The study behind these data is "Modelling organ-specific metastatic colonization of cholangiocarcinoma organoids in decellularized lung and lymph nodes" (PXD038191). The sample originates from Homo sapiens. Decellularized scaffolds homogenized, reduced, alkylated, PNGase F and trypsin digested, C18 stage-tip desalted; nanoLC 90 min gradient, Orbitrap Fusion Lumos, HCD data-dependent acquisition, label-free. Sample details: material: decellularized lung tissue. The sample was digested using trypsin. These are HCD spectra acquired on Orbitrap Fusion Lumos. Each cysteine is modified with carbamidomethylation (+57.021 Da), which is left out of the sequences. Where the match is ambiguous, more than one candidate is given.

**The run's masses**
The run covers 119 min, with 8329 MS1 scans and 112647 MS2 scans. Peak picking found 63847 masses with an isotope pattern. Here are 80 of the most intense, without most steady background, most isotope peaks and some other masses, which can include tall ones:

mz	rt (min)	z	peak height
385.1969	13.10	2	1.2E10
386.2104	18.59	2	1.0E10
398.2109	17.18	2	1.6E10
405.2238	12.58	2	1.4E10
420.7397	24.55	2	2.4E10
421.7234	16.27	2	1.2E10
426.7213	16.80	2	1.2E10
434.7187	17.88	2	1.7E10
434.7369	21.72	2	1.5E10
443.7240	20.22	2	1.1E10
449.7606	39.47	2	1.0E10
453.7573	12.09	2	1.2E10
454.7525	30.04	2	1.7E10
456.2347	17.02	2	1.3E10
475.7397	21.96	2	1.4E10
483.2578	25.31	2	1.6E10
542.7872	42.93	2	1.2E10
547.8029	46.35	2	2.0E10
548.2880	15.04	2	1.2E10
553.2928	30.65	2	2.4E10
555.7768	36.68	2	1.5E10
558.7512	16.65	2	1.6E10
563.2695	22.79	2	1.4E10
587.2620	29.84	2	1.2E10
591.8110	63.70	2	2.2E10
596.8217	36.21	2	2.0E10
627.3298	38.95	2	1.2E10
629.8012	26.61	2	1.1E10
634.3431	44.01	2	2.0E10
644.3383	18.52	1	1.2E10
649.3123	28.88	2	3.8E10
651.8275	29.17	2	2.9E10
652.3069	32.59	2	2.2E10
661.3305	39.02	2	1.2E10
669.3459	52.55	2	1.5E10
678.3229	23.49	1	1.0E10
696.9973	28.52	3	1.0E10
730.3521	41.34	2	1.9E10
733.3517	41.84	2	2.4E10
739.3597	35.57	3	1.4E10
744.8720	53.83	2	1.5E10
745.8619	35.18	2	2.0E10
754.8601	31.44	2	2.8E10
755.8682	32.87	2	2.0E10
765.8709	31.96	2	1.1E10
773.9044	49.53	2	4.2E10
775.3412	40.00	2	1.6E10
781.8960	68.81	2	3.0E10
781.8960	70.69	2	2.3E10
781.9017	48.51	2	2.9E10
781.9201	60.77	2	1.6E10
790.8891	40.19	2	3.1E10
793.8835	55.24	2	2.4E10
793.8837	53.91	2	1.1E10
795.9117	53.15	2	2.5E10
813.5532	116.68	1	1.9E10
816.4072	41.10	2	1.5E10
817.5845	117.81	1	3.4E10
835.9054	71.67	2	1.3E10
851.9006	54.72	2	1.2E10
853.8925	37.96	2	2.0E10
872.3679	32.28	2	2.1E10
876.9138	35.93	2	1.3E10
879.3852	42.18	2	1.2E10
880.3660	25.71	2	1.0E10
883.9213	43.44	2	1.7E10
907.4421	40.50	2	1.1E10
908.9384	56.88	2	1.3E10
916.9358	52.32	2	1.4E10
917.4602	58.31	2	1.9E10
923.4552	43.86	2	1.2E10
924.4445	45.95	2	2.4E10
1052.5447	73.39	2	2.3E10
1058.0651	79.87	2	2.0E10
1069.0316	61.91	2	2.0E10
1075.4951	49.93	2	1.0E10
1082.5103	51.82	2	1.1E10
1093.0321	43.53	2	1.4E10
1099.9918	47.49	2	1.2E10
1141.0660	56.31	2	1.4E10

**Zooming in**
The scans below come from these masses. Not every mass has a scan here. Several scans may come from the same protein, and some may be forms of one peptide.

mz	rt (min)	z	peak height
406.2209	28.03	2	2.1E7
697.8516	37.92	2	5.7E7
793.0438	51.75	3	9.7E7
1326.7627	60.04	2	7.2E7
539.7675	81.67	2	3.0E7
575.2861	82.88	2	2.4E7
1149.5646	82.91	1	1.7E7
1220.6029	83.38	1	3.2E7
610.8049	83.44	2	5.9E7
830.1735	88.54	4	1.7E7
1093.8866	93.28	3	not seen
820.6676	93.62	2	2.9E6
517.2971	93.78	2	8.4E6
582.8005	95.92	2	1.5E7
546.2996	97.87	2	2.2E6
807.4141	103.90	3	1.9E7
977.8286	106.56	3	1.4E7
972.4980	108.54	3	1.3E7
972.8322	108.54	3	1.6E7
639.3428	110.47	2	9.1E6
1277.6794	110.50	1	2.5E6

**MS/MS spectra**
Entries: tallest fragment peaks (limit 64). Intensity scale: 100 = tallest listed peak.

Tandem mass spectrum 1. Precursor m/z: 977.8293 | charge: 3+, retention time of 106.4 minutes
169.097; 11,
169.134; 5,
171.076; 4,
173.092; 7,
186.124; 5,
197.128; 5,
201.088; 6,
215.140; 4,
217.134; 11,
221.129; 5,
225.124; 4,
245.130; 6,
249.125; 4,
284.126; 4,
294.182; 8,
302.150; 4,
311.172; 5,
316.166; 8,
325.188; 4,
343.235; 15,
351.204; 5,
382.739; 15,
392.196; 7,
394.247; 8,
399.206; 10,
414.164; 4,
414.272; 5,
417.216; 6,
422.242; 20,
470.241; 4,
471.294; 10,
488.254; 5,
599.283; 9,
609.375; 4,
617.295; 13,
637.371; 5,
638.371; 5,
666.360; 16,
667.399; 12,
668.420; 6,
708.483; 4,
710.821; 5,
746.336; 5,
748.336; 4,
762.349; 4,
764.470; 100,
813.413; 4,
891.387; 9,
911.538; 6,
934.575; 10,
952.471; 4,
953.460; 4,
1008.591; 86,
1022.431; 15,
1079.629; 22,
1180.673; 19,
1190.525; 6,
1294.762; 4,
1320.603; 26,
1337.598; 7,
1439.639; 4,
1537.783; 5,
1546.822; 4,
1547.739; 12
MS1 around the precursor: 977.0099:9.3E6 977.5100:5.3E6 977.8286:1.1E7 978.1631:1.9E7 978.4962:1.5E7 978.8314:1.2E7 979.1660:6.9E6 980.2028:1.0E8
Candidate sequences: {"GKN[Deamidated]GGP[Oxidation]AYEMPAFTAELTAPFPPVGAPVK": "99%"}
Source protein: Collagen alpha-1(VIII) chain (COL8A1, P27658)
Interpreted peaks: 764.470 -> y8+, 1008.591 -> y10+, 1079.629 -> y11+, 422.242 -> internal-PPVGA, 1180.673 -> y12+, 382.739 -> y8++, 1022.431 -> b10+, 343.235 -> y3+, 617.295 -> internal-PAFTAE, 169.097 -> b2-NH3+, 217.134 -> internal-PF-CO, 471.294 -> y5+, 891.387 -> b9+, 599.283 -> b7+, 294.182 -> internal-PPV, 316.166 -> internal-PAF, 1337.598 -> b13+, 173.092 -> internal-TA, 245.130 -> internal-PF, 1190.525 -> b12+, 911.538 -> y9+, 417.216 -> internal-PAFT, 201.088 -> internal-AE, 169.134 -> internal-PV-CO, 186.124 -> b2+, 488.254 -> internal-PAFTA, 414.272 -> y4+, 197.128 -> internal-PV, 710.821 -> b14-H2O++, 221.129 -> internal-FT-CO, 746.336 -> b15-H2O++, 351.204 -> internal-PPVG, 215.140 -> internal-LT, 171.076 -> b4-NH3++, 325.188 -> internal-PVGA, 284.126 -> b3-NH3+, 762.349 -> b8+, 249.125 -> internal-FT

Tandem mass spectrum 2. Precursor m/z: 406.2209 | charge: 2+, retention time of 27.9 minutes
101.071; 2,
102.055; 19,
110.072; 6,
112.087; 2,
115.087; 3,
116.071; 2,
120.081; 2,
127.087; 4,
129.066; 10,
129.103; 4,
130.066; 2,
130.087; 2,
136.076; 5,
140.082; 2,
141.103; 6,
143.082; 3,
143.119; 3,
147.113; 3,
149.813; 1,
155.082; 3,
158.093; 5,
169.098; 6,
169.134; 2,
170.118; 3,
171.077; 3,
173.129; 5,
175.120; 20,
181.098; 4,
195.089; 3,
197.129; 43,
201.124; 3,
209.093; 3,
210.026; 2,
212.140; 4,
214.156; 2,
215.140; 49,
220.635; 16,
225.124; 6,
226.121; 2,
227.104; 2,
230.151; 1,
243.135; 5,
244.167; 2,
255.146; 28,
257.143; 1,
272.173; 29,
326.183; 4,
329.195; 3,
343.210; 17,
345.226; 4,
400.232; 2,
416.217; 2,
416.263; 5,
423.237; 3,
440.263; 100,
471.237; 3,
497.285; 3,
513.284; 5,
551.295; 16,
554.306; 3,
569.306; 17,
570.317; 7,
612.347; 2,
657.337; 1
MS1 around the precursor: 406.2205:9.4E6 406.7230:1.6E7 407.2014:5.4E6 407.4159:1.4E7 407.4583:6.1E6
Candidate sequences: {"EIQ[Deamidated]PAPR": "99%"}
Source protein: Collagen alpha-1(VIII) chain (COL8A1, P27658)
Interpreted peaks: 440.263 -> y4+, 215.140 -> a2+, 272.173 -> y2+, 255.146 -> y2-NH3+, 175.120 -> y1+, 102.055 -> a1+, 343.210 -> y3+, 569.306 -> y5+, 220.635 -> y4++, 141.103 -> internal-PA-CO, 225.124 -> b2-H2O+, 169.098 -> internal-PA, 243.135 -> b2+, 158.093 -> y1-NH3+, 326.183 -> y3-NH3+, 423.237 -> y4-NH3+, 112.087 -> immonium R-NH3, 227.104 -> internal-Q[Deamidated]P

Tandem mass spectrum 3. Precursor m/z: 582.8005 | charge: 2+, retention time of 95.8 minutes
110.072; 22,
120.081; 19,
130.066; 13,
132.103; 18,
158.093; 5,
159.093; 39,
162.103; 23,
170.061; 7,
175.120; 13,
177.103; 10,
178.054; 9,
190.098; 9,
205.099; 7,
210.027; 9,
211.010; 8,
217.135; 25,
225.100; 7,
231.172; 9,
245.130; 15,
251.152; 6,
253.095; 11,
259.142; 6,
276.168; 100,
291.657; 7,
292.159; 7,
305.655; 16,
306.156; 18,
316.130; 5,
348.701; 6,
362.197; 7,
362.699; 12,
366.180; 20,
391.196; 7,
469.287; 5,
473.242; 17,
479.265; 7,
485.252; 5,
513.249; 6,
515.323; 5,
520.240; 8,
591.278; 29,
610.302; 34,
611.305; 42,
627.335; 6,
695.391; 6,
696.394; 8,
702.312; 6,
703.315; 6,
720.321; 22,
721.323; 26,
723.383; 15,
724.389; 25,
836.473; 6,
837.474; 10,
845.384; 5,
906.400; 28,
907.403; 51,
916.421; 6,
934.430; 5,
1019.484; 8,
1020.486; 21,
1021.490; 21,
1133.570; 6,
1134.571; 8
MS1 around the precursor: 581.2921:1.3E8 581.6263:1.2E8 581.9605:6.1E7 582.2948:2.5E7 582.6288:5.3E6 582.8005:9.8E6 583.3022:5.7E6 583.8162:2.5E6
Candidate sequences: {"GFLDQASGSAVL": "55%"}
Source protein: Collagen alpha-1(VIII) chain (COL8A1, P27658), if the peptide is right
Interpreted peaks: 120.081 -> immonium F, 132.103 -> y1+, 177.103 -> a2+, 231.172 -> y2+, 205.099 -> b2+, 916.421 -> b10-H2O+, 702.312 -> b7-NH3+, 845.384 -> b9-H2O+, 934.430 -> b10+

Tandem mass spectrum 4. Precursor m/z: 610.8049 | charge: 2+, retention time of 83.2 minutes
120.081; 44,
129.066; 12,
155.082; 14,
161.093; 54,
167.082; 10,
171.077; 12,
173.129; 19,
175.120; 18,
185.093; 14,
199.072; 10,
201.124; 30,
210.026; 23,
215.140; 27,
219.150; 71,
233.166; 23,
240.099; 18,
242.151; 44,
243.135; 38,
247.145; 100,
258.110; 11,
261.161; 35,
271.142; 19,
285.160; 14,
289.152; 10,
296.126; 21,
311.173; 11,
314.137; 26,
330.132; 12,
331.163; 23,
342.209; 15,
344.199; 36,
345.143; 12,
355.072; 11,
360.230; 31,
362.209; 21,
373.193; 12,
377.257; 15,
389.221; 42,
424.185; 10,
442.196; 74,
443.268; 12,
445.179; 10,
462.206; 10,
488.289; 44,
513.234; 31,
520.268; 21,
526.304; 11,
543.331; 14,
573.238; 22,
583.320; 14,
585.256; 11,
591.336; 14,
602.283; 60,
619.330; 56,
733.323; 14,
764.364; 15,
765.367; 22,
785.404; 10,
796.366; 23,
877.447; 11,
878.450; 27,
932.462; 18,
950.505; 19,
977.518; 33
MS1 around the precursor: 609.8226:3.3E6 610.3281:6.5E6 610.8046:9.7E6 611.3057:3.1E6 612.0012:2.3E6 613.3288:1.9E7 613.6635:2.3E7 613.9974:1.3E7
Candidate sequences: {"VFLQMPSEQAA": "99%"}
Source protein: Collagen alpha-1(VIII) chain (COL8A1, P27658)
Interpreted peaks: 247.145 -> b2+, 442.196 -> internal-PSEQ, 219.150 -> a2+, 602.283 -> y6+, 619.330 -> b5+, 161.093 -> y2+, 488.289 -> b4+, 120.081 -> immonium F, 389.221 -> internal-FLQ, 513.234 -> internal-PSEQA, 360.230 -> b3+, 314.137 -> internal-PSE, 296.126 -> internal-PSE-H2O, 271.142 -> y3-H2O+, 932.462 -> b8+, 733.323 -> y7+, 591.336 -> a5+, 345.143 -> internal-SEQ, 373.193 -> internal-LQM, 585.256 -> y6-NH3+, 785.404 -> b7-H2O+, 289.152 -> y3+, 445.179 -> internal-MPSE

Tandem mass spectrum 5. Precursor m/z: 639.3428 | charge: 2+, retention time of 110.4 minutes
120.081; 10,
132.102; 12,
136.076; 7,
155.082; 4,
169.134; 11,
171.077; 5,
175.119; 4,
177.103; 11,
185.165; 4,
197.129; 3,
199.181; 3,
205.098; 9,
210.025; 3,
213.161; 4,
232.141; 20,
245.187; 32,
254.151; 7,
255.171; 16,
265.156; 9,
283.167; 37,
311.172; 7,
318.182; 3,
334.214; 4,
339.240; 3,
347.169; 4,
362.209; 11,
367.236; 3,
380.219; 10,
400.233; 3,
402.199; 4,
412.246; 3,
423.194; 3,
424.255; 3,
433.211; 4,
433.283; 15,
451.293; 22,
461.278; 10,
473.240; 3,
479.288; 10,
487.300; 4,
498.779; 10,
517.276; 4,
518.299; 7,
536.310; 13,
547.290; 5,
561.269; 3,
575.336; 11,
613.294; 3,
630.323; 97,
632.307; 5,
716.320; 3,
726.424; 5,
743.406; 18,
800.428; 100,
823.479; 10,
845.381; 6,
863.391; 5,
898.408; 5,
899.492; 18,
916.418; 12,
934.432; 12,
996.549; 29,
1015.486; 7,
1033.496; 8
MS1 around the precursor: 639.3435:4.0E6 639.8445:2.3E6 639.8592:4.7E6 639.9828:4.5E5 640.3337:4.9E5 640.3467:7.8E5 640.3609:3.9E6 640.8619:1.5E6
Candidate sequences: {"GFLDQASGSAVLL": "99%"}
Source protein: Collagen alpha-1(VIII) chain (COL8A1, P27658)
Interpreted peaks: 245.187 -> y2+, 916.418 -> b10-H2O+, 934.432 -> b10+, 132.102 -> y1+, 177.103 -> a2+, 120.081 -> immonium F, 205.098 -> b2+, 1033.496 -> b11+, 1015.486 -> b11-H2O+, 845.381 -> b9-H2O+, 632.307 -> b6+, 863.391 -> b9+, 433.211 -> b4+, 318.182 -> b3+, 561.269 -> b5+

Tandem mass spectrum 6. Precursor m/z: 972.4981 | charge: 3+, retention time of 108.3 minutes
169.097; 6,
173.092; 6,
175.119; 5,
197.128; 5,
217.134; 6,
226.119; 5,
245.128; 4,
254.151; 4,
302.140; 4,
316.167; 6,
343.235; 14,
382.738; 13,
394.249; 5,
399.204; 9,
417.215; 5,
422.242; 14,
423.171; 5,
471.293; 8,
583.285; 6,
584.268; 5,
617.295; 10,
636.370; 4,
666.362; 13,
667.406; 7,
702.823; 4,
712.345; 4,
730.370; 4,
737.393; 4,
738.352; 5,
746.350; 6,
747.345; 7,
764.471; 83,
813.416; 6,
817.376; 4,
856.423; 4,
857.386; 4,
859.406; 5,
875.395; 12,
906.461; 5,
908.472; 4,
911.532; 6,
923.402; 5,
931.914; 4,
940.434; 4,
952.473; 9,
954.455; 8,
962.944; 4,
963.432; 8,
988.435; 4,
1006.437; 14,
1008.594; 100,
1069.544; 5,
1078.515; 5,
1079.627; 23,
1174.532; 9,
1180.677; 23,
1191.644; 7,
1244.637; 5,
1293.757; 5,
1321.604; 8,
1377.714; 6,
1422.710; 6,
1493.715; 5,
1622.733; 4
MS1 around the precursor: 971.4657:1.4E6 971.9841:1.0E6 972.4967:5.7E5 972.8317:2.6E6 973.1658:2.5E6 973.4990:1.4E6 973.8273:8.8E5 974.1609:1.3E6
Against scan 1, the neutral mass is about 15.99 Da lighter. The peaks in common include that scan's y3+, y5+, y8+, y8++, y9+, y10+, y11+ and y12+. Moved by the same mass: scan 1's b7+ to 583.285, b8+ to 746.350, b9+ to 875.395, b10+ to 1006.437, b12+ to 1174.532.
Candidate sequences: {"GKN[Deamidated]GGPAYEMPAFTAELTAPFPPVGAPVK": "90%"}
Source protein: Collagen alpha-1(VIII) chain (COL8A1, P27658)
Interpreted peaks: 1008.594 -> y10+, 764.471 -> y8+, 1180.677 -> y12+, 1079.627 -> y11+, 1006.437 -> b10+, 343.235 -> y3+, 422.242 -> internal-PPVGA, 382.738 -> y8++, 875.395 -> b9+, 617.295 -> internal-PAFTAE, 1174.532 -> b12+, 471.293 -> y5+, 954.455 -> b19++, 1321.604 -> b13+, 747.345 -> b15++, 217.134 -> internal-PF-CO, 583.285 -> b7+, 316.167 -> internal-PAF, 169.097 -> b2-NH3+, 911.532 -> y9+, 746.350 -> b8+, 173.092 -> internal-TA, 197.128 -> internal-PV, 417.215 -> internal-PAFT, 1293.757 -> y13+, 226.119 -> internal-GPA, 859.406 -> b17-H2O++, 254.151 -> internal-PVG, 245.128 -> internal-PF, 988.435 -> b10-H2O+, 857.386 -> b9-H2O+, 702.823 -> b14-H2O++, 1622.733 -> b16+

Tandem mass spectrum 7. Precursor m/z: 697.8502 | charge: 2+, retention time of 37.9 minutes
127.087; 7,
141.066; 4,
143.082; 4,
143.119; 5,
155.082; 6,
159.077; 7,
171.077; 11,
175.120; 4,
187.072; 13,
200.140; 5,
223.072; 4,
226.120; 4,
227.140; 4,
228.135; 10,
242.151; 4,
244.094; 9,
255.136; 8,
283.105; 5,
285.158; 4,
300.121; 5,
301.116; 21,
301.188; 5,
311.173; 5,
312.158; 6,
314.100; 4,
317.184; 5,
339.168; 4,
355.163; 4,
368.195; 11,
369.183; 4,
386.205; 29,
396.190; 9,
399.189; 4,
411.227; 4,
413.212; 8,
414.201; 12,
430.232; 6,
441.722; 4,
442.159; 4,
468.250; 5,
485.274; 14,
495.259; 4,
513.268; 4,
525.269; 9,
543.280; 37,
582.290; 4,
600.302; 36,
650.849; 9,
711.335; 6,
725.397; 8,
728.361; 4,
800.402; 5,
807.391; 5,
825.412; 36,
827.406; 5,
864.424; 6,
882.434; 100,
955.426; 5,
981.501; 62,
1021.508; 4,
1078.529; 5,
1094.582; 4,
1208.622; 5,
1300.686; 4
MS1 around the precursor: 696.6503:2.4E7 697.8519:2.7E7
Candidate sequences: {"GEGGIVGPQGP[Oxidation]P[Oxidation]GP[Oxidation]K": "75%"}
Source protein: Collagen alpha-1(VIII) chain (COL8A1, P27658), if the peptide is right
Interpreted peaks: 882.434 -> y9+, 981.501 -> y10+, 543.280 -> y5+, 825.412 -> y8+, 600.302 -> y6+, 386.205 -> a5+, 301.116 -> b4+, 485.274 -> a6+, 187.072 -> b2+, 414.201 -> b5+, 171.077 -> internal-GP[Oxidation], 228.135 -> internal-GGI, 396.190 -> b5-H2O+, 244.094 -> b3+, 413.212 -> y8++, 127.087 -> internal-GP-CO, 159.077 -> a2+, 430.232 -> y4+, 155.082 -> internal-GP, 711.335 -> y7-NH3+, 1208.622 -> y13+, 317.184 -> y3+, 1078.529 -> b12+, 283.105 -> b4-H2O+, 143.082 -> internal-GP[Oxidation]-CO, 513.268 -> b6+, 441.722 -> y9++, 495.259 -> b6-H2O+, 242.151 -> y2-H2O+, 226.120 -> internal-PQ, 728.361 -> y7+, 1094.582 -> y11+

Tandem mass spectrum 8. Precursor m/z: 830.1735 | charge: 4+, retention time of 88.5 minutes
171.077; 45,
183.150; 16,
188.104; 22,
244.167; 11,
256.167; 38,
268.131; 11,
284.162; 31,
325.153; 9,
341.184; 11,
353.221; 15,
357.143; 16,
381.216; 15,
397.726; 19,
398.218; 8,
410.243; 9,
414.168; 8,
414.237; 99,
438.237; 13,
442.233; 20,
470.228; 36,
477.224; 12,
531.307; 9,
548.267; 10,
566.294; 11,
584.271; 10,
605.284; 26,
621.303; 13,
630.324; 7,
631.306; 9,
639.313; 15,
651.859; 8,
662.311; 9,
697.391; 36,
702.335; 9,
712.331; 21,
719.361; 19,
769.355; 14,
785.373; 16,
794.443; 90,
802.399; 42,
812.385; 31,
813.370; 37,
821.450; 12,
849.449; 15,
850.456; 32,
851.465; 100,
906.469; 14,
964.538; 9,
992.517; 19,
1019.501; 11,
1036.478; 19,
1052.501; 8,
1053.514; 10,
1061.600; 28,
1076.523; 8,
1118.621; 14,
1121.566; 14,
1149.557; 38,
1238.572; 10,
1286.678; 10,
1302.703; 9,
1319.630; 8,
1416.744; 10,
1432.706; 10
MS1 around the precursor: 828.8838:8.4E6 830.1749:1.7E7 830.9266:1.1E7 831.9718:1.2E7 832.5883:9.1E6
Candidate sequences: {"GEP[Oxidation]GIP[Oxidation]GDQGLQGPP[Oxidation]GIP[Oxidation]GIGGPSGPIGPP[Oxidation]GIP[Oxidation]GPK": "35%"}
Source protein: Collagen alpha-1(VIII) chain (COL8A1, P27658), if the peptide is right
Interpreted peaks: 851.465 -> y9+, 414.237 -> y4+, 794.443 -> y8+, 171.077 -> internal-P[Oxidation]G, 470.228 -> b5+, 697.391 -> y7+, 850.456 -> y19++, 284.162 -> y3-NH3+, 1061.600 -> y11+, 442.233 -> a5+, 397.726 -> y8++, 357.143 -> b4+, 381.216 -> internal-PP[Oxidation]GI, 1118.621 -> y12+, 244.167 -> y2+, 268.131 -> internal-GPP[Oxidation], 341.184 -> internal-GIP[Oxidation]G, 1416.744 -> y16+, 1238.572 -> b13+, 584.271 -> internal-P[Oxidation]GDQGL, 325.153 -> internal-GPP[Oxidation]G, 531.307 -> y11++, 1302.703 -> y14+, 651.859 -> y14++

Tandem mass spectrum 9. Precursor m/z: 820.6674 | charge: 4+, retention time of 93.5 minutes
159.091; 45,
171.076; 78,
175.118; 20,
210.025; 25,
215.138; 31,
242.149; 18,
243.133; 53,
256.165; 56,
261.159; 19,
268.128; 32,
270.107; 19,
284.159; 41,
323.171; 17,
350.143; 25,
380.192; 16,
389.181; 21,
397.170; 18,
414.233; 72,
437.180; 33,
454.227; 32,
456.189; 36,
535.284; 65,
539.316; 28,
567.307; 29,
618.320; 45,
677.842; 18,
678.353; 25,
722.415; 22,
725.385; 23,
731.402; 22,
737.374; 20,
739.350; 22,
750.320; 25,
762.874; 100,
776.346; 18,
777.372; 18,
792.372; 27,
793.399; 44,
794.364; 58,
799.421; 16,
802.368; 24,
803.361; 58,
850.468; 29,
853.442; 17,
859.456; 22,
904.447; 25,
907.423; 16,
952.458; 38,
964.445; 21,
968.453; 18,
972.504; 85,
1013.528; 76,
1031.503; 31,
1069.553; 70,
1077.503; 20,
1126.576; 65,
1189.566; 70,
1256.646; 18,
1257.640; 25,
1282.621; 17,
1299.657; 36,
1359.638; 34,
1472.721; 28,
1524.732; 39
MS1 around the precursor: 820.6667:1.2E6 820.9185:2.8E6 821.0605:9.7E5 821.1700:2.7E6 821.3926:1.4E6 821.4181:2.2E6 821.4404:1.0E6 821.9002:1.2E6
Candidate sequences: {"GP[Oxidation]IGAPGIGGP[Oxidation]PGEP[Oxidation]GLP[Oxidation]GIP[Oxidation]GPMGPP[Oxidation]GAIGFP[Oxidation]GPK": "30%", "GP[Oxidation]IGAPGIGGPP[Oxidation]GEP[Oxidation]GLP[Oxidation]GIPGPM[Oxidation]GPP[Oxidation]GAIGFP[Oxidation]GPK": "10%"}
These differ only in where the modification sits.
Source protein: Collagen alpha-1(VIII) chain (COL8A1, P27658), if the peptide is right
Interpreted peaks, taking the likeliest candidate: 762.874 -> y16++, 972.504 -> y10+, 171.076 -> b2+, 414.233 -> y4+, 1069.553 -> y11+, 1189.566 -> b14+, 535.284 -> y11++, 1126.576 -> y12+, 256.165 -> a3+, 618.320 -> y6+, 793.399 -> b10+, 284.159 -> b3+, 1524.732 -> y16+, 952.458 -> y20-NH3++, 456.189 -> internal-P[Oxidation]GPMG, 1359.638 -> b16+, 268.128 -> internal-GP[Oxidation]P, 454.227 -> internal-P[Oxidation]GLP[Oxidation]G, 567.307 -> internal-P[Oxidation]GLP[Oxidation]GI, 1472.721 -> b17+, 1257.640 -> y13+, 904.447 -> y19++, 731.402 -> y7+, 859.456 -> y9+, 242.149 -> internal-IGA, 677.842 -> y14++, 397.170 -> internal-P[Oxidation]PGE, 323.171 -> b4-H2O+

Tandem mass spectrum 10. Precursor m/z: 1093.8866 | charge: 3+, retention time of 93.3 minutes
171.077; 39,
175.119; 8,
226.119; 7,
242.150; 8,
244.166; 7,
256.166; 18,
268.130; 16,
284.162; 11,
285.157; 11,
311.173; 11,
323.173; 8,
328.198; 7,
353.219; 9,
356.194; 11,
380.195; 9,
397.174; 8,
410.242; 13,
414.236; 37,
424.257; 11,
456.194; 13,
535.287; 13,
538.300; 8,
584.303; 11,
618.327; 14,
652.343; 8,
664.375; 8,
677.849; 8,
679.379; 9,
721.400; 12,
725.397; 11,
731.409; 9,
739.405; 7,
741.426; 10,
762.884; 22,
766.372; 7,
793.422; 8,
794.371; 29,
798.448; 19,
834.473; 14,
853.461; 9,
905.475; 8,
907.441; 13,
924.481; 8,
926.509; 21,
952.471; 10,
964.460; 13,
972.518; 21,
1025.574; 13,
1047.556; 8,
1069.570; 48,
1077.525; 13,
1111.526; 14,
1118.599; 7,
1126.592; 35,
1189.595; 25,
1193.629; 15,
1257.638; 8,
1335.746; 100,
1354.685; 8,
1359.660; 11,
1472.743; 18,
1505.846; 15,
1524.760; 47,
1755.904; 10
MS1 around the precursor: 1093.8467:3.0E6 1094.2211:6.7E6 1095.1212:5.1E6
Candidate sequences: {"GP[Oxidation]IGAPGIGGP[Oxidation]PGEP[Oxidation]GLP[Oxidation]GIP[Oxidation]GPMGPP[Oxidation]GAIGFP[Oxidation]GPK": "40%"}
Source protein: Collagen alpha-1(VIII) chain (COL8A1, P27658), if the peptide is right
Interpreted peaks: 1069.570 -> y11+, 1524.760 -> y16+, 171.077 -> b2+, 414.236 -> y4+, 1126.592 -> y12+, 1189.595 -> b14+, 762.884 -> y16++, 972.518 -> y10+, 256.166 -> a3+, 1472.743 -> b17+, 268.130 -> internal-GP[Oxidation]P, 618.327 -> y6+, 456.194 -> internal-P[Oxidation]GPMG, 535.287 -> y11++, 285.157 -> internal-GIGG, 284.162 -> b3+, 1359.660 -> b16+, 1755.904 -> b20+, 679.379 -> b8+, 731.409 -> y7+, 242.150 -> internal-IGA, 1257.638 -> y13+, 677.849 -> y14++, 323.173 -> b4-H2O+, 1354.685 -> y14+, 397.174 -> internal-P[Oxidation]PGE, 793.422 -> b10+, 226.119 -> internal-GAP, 244.166 -> y2+

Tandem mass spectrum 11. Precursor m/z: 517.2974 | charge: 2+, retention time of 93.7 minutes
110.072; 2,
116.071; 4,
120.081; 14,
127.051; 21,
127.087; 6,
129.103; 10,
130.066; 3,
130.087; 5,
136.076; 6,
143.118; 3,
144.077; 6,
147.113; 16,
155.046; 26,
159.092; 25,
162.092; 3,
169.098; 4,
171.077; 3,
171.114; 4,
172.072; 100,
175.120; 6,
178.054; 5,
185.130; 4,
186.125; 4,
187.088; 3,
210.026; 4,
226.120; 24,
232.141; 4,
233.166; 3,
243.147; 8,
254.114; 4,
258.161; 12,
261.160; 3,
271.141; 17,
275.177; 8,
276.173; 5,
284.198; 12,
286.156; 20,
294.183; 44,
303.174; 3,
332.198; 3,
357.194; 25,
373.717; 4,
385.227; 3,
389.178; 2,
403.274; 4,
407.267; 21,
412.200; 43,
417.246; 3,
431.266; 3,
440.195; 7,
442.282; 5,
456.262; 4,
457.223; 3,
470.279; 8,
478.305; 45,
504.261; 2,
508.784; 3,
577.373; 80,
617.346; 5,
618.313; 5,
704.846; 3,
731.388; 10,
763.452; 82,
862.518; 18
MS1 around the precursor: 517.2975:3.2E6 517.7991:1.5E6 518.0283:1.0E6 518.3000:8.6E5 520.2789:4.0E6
Candidate sequences: {"GNVWVALFK": "99%"}
Source protein: Collagen alpha-1(VIII) chain (COL8A1, P27658)
Interpreted peaks: 172.072 -> b2+, 763.452 -> y6+, 577.373 -> y5+, 478.305 -> y4+, 294.183 -> y2+, 155.046 -> b2-NH3+, 159.092 -> immonium W, 357.194 -> internal-WVA, 407.267 -> y3+, 286.156 -> internal-VW, 862.518 -> y7+, 271.141 -> b3+, 147.113 -> y1+, 120.081 -> immonium F, 258.161 -> internal-VW-CO, 284.198 -> internal-VAL, 129.103 -> y1-H2O+, 470.279 -> internal-WVAL, 243.147 -> a3+, 440.195 -> b4-NH3+, 144.077 -> a2+, 130.087 -> y1-NH3+, 276.173 -> y2-H2O+, 171.114 -> internal-VA, 456.262 -> internal-VWVA, 373.717 -> y6-NH3++, 254.114 -> b3-NH3+, 185.130 -> internal-AL, 233.166 -> internal-LF-CO, 332.198 -> internal-ALF, 431.266 -> internal-VALF, 143.118 -> internal-VA-CO, 385.227 -> internal-VWV, 508.784 -> parent-NH3++, 261.160 -> internal-LF, 457.223 -> b4+

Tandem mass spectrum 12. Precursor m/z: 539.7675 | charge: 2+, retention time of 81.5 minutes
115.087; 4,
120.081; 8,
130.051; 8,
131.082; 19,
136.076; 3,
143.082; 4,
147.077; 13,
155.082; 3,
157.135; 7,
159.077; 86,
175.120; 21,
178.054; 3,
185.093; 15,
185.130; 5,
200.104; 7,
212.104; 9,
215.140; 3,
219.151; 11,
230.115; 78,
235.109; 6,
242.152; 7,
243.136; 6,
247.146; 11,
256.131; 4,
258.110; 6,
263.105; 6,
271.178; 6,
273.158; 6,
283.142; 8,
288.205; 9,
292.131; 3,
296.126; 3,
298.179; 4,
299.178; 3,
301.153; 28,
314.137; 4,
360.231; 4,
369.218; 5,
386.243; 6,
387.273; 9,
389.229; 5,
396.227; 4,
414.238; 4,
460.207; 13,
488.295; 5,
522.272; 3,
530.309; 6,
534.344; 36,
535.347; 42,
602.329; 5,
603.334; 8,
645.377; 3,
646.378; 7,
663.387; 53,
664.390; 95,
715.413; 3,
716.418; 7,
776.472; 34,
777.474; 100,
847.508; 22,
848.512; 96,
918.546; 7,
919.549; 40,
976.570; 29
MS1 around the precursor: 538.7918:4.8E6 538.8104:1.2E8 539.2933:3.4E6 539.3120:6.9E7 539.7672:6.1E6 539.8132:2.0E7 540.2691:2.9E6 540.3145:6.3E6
Against scan 4, the neutral mass is about 142.07 Da lighter. The peaks in common include scan 4's b2+, b3+ and b4+. Shifted by that mass: scan 4's y3+ to 147.077 (y1+ here), y6+ to 460.207 (y4+ here).
Candidate sequences: {"VFLQMPSEQ": "65%"}
Source protein: Collagen alpha-1(VIII) chain (COL8A1, P27658), if the peptide is right
Interpreted peaks: 147.077 -> y1+, 460.207 -> y4+, 247.146 -> b2+, 219.151 -> a2+, 130.051 -> y1-NH3+, 120.081 -> immonium F, 258.110 -> y2-H2O+, 488.295 -> b4+, 360.231 -> b3+

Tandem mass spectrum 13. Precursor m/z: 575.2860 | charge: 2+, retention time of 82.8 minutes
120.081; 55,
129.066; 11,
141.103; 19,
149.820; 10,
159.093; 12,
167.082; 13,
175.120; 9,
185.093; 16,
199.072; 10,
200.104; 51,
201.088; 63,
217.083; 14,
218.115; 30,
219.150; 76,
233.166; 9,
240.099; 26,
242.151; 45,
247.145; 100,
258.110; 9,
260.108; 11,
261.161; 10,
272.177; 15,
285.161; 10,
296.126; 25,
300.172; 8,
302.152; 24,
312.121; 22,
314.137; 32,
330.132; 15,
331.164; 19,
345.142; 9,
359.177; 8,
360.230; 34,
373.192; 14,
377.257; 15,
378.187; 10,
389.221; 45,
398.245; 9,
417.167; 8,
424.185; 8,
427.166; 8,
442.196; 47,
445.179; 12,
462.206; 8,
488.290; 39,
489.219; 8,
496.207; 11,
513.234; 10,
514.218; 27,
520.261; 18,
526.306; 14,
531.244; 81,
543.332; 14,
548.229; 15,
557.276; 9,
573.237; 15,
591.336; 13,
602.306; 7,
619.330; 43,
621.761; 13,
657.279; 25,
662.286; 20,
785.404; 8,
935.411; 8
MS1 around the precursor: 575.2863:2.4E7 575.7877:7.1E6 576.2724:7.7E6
Relative to scan 4, this peptide measures about 71.04 Da lighter. Shared peaks include scan 4's b2+, b3+, b4+ and b5+. Moved by the same mass: scan 4's y3+ to 218.115 (y2+ here), y6+ to 531.244 (y5+ here), y7+ to 662.286 (y6+ here).
Candidate sequences: {"VFLQMPSEQA": "99%"}
Source protein: Collagen alpha-1(VIII) chain (COL8A1, P27658)
Interpreted peaks: 247.145 -> b2+, 531.244 -> y5+, 219.150 -> a2+, 201.088 -> y2-NH3+, 120.081 -> immonium F, 200.104 -> y2-H2O+, 442.196 -> internal-PSEQ, 389.221 -> internal-FLQ, 242.151 -> internal-LQ, 619.330 -> b5+, 488.290 -> b4+, 360.230 -> b3+, 314.137 -> internal-PSE, 218.115 -> y2+, 514.218 -> y5-NH3+, 240.099 -> internal-EQ-H2O, 296.126 -> internal-PSE-H2O, 662.286 -> y6+, 520.261 -> internal-FLQM, 185.093 -> internal-PS, 330.132 -> y3-NH3+, 217.083 -> internal-SE, 373.192 -> internal-LQM, 167.082 -> internal-PS-H2O, 591.336 -> a5+, 445.179 -> internal-MPSE, 260.108 -> internal-QM, 261.161 -> internal-FL, 513.234 -> y5-H2O+, 199.072 -> internal-SE-H2O, 233.166 -> internal-FL-CO, 345.142 -> internal-SEQ, 258.110 -> internal-EQ, 785.404 -> b7-H2O+, 417.167 -> y4-NH3+, 602.306 -> b5-NH3+

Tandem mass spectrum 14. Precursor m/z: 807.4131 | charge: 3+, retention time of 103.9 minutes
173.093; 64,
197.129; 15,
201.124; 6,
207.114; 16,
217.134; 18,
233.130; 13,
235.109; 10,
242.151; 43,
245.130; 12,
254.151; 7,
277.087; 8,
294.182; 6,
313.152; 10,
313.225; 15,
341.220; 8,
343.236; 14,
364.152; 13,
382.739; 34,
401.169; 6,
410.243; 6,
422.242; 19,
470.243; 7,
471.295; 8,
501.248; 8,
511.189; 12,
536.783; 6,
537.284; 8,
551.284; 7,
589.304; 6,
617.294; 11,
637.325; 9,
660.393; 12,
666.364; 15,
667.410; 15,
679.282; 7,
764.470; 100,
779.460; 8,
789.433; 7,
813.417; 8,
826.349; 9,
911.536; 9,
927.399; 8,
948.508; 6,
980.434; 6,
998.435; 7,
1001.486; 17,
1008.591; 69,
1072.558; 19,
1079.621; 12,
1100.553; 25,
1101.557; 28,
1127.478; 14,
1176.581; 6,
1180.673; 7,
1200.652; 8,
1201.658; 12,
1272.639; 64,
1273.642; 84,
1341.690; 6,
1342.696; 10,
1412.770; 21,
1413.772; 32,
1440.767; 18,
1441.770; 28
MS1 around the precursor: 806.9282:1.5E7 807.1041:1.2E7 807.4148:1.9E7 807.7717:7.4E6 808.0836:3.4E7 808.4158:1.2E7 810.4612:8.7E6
Compared with scan 1, the neutral mass is about 511.25 Da lighter. Shared peaks include scan 1's y3+, y5+, y8+, y8++, y9+, y10+, y11+ and y12+. Moved by the same mass: scan 1's b10+ to 511.189 (b4+ here), b12+ to 679.282 (b6+ here), b13+ to 826.349 (b7+ here).
Candidate sequences: {"AYEM[Oxidation]PAFTAELTAPFPPVGAPVK": "98%"}
Source protein: Collagen alpha-1(VIII) chain (COL8A1, P27658)
Interpreted peaks: 764.470 -> y8+, 1008.591 -> y10+, 382.739 -> y8++, 422.242 -> internal-PPVGA, 207.114 -> a2+, 343.236 -> y3+, 1127.478 -> b10+, 364.152 -> b3+, 511.189 -> b4+, 1079.621 -> y11+, 617.294 -> internal-PAFTAE, 235.109 -> b2+, 911.536 -> y9+, 826.349 -> b7+, 471.295 -> y5+, 927.399 -> b8+, 1180.673 -> y12+, 254.151 -> internal-PVG, 998.435 -> b9+, 679.282 -> b6+, 789.433 -> y16-NH3++, 294.182 -> internal-PPV

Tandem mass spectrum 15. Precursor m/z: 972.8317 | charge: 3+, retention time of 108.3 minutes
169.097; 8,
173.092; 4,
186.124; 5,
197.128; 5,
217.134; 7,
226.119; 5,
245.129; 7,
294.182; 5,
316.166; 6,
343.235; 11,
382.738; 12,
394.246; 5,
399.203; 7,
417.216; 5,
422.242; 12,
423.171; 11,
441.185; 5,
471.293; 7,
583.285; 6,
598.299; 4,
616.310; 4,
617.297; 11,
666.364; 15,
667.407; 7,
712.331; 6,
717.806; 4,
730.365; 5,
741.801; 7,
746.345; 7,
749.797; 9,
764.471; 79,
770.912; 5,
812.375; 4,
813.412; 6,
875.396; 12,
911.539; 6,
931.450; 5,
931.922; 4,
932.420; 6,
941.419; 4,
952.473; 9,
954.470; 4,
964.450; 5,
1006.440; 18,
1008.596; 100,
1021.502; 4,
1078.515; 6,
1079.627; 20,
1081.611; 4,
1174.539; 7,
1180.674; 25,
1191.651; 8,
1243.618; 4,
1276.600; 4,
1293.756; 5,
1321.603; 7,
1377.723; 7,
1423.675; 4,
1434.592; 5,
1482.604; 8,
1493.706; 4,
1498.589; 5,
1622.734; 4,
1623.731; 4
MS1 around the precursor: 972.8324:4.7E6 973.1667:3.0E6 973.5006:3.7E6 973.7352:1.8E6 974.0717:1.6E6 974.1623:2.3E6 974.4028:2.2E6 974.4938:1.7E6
Candidate sequences: {"GKN[Deamidated]GGPAYEMPAFTAELTAPFPPVGAPVK via the M+1 peak": "90%"}
Source protein: Collagen alpha-1(VIII) chain (COL8A1, P27658)
Interpreted peaks: 1008.596 -> y10+, 764.471 -> y8+, 1180.674 -> y12+, 1079.627 -> y11+, 1006.440 -> b10+, 875.396 -> b9+, 382.738 -> y8++, 422.242 -> internal-PPVGA, 343.235 -> y3+, 617.297 -> internal-PAFTAE, 169.097 -> b2-NH3+, 471.293 -> y5+, 1321.603 -> b13+, 746.345 -> b8+, 667.407 -> y7+, 1174.539 -> b12+, 245.129 -> internal-PF, 217.134 -> internal-PF-CO, 911.539 -> y9+, 583.285 -> b7+, 316.166 -> internal-PAF, 186.124 -> b2+, 417.216 -> internal-PAFT, 1293.756 -> y13+, 197.128 -> internal-PV, 226.119 -> internal-GPA, 294.182 -> internal-PPV, 173.092 -> internal-TA, 1623.731 -> b16+ 13C, 1622.734 -> b16+

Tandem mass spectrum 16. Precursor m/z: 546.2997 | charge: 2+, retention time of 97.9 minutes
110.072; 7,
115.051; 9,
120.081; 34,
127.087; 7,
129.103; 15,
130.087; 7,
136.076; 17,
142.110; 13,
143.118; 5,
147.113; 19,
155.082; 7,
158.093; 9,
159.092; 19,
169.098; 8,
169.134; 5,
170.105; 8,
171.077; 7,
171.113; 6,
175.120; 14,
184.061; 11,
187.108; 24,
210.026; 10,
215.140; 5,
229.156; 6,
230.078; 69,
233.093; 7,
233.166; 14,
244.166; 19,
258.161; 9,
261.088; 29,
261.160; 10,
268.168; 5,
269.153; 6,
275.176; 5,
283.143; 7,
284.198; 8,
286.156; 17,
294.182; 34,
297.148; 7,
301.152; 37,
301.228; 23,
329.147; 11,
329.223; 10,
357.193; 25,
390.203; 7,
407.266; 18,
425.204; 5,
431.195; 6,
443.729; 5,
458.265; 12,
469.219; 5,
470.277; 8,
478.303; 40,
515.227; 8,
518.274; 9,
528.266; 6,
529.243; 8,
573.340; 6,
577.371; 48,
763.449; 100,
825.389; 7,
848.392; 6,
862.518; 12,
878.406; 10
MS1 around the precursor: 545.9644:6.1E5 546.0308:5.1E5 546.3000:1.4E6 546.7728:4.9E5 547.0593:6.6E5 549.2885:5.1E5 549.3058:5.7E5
Compared with scan 11, the neutral mass is about 58.00 Da heavier. Shared peaks include scan 11's y1+, y2+, y3+, y4+, y5+, y6+ and y7+. Moved by the same mass: that scan's b2+ to 230.078 (b3+ here), b3+ to 329.147 (b4+ here), b4+ to 515.227 (b5+ here).
Candidate sequences: {"GGN[Deamidated]VWVALFK": "98%"}
Source protein: Collagen alpha-1(VIII) chain (COL8A1, P27658)
Interpreted peaks: 763.449 -> y6+, 230.078 -> b3+, 577.371 -> y5+, 478.303 -> y4+, 301.152 -> a4+, 120.081 -> immonium F, 294.182 -> y2+, 357.193 -> internal-WVA, 159.092 -> immonium W, 147.113 -> y1+, 407.266 -> y3+, 286.156 -> internal-VW, 129.103 -> y1-H2O+, 233.166 -> internal-LF-CO, 862.518 -> y7+, 329.147 -> b4+, 261.160 -> internal-LF, 115.051 -> b2+, 258.161 -> internal-VW-CO, 515.227 -> b5+, 470.277 -> internal-WVAL, 284.198 -> internal-VAL, 130.087 -> y1-NH3+, 171.113 -> internal-VA, 143.118 -> internal-VA-CO

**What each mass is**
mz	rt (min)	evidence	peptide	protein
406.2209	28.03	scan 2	EIQ[Deamidated]PAPR	COL8A1
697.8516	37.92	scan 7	GEGGIVGPQGP[Oxidation]P[Oxidation]GP[Oxidation]K (uncertain)	COL8A1, if the peptide is right
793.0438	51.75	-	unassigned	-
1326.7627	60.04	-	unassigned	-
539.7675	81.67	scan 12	VFLQMPSEQ (uncertain)	COL8A1, if the peptide is right
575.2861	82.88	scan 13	VFLQMPSEQA	COL8A1
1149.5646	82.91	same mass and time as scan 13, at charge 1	VFLQMPSEQA	COL8A1
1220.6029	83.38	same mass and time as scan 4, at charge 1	VFLQMPSEQAA	COL8A1
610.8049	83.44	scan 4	VFLQMPSEQAA	COL8A1
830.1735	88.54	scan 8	GEP[Oxidation]GIP[Oxidation]GDQGLQGPP[Oxidation]GIP[Oxidation]GIGGPSGPIGPP[Oxidation]GIP[Oxidation]GPK (only a guess)	COL8A1, if the peptide is right
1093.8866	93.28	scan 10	GP[Oxidation]IGAPGIGGP[Oxidation]PGEP[Oxidation]GLP[Oxidation]GIP[Oxidation]GPMGPP[Oxidation]GAIGFP[Oxidation]GPK (only a guess)	COL8A1, if the peptide is right
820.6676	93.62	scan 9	GP[Oxidation]IGAPGIGGP[Oxidation]PGEP[Oxidation]GLP[Oxidation]GIP[Oxidation]GPMGPP[Oxidation]GAIGFP[Oxidation]GPK (only a guess)	COL8A1, if the peptide is right
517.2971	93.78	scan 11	GNVWVALFK	COL8A1
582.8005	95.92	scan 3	GFLDQASGSAVL (uncertain)	COL8A1, if the peptide is right
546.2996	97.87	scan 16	GGN[Deamidated]VWVALFK	COL8A1
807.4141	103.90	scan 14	AYEM[Oxidation]PAFTAELTAPFPPVGAPVK	COL8A1
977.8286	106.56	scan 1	GKN[Deamidated]GGP[Oxidation]AYEMPAFTAELTAPFPPVGAPVK	COL8A1
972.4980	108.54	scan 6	GKN[Deamidated]GGPAYEMPAFTAELTAPFPPVGAPVK	COL8A1
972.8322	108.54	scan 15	GKN[Deamidated]GGPAYEMPAFTAELTAPFPPVGAPVK via the M+1 peak	COL8A1
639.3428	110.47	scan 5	GFLDQASGSAVLL	COL8A1
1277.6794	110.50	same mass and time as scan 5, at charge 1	GFLDQASGSAVLL	COL8A1

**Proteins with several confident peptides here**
- Scans 1, 2, 4, 5, 6, 11, 13, 14, 15 and 16: 8 peptides of Collagen alpha-1(VIII) chain (COL8A1, P27658). These scans cover residues 92-98, 606-634, 671-680, 695-707 and 714-724 of its 744 residues. Scans 3, 7, 8, 9, 10 and 12 may belong here too.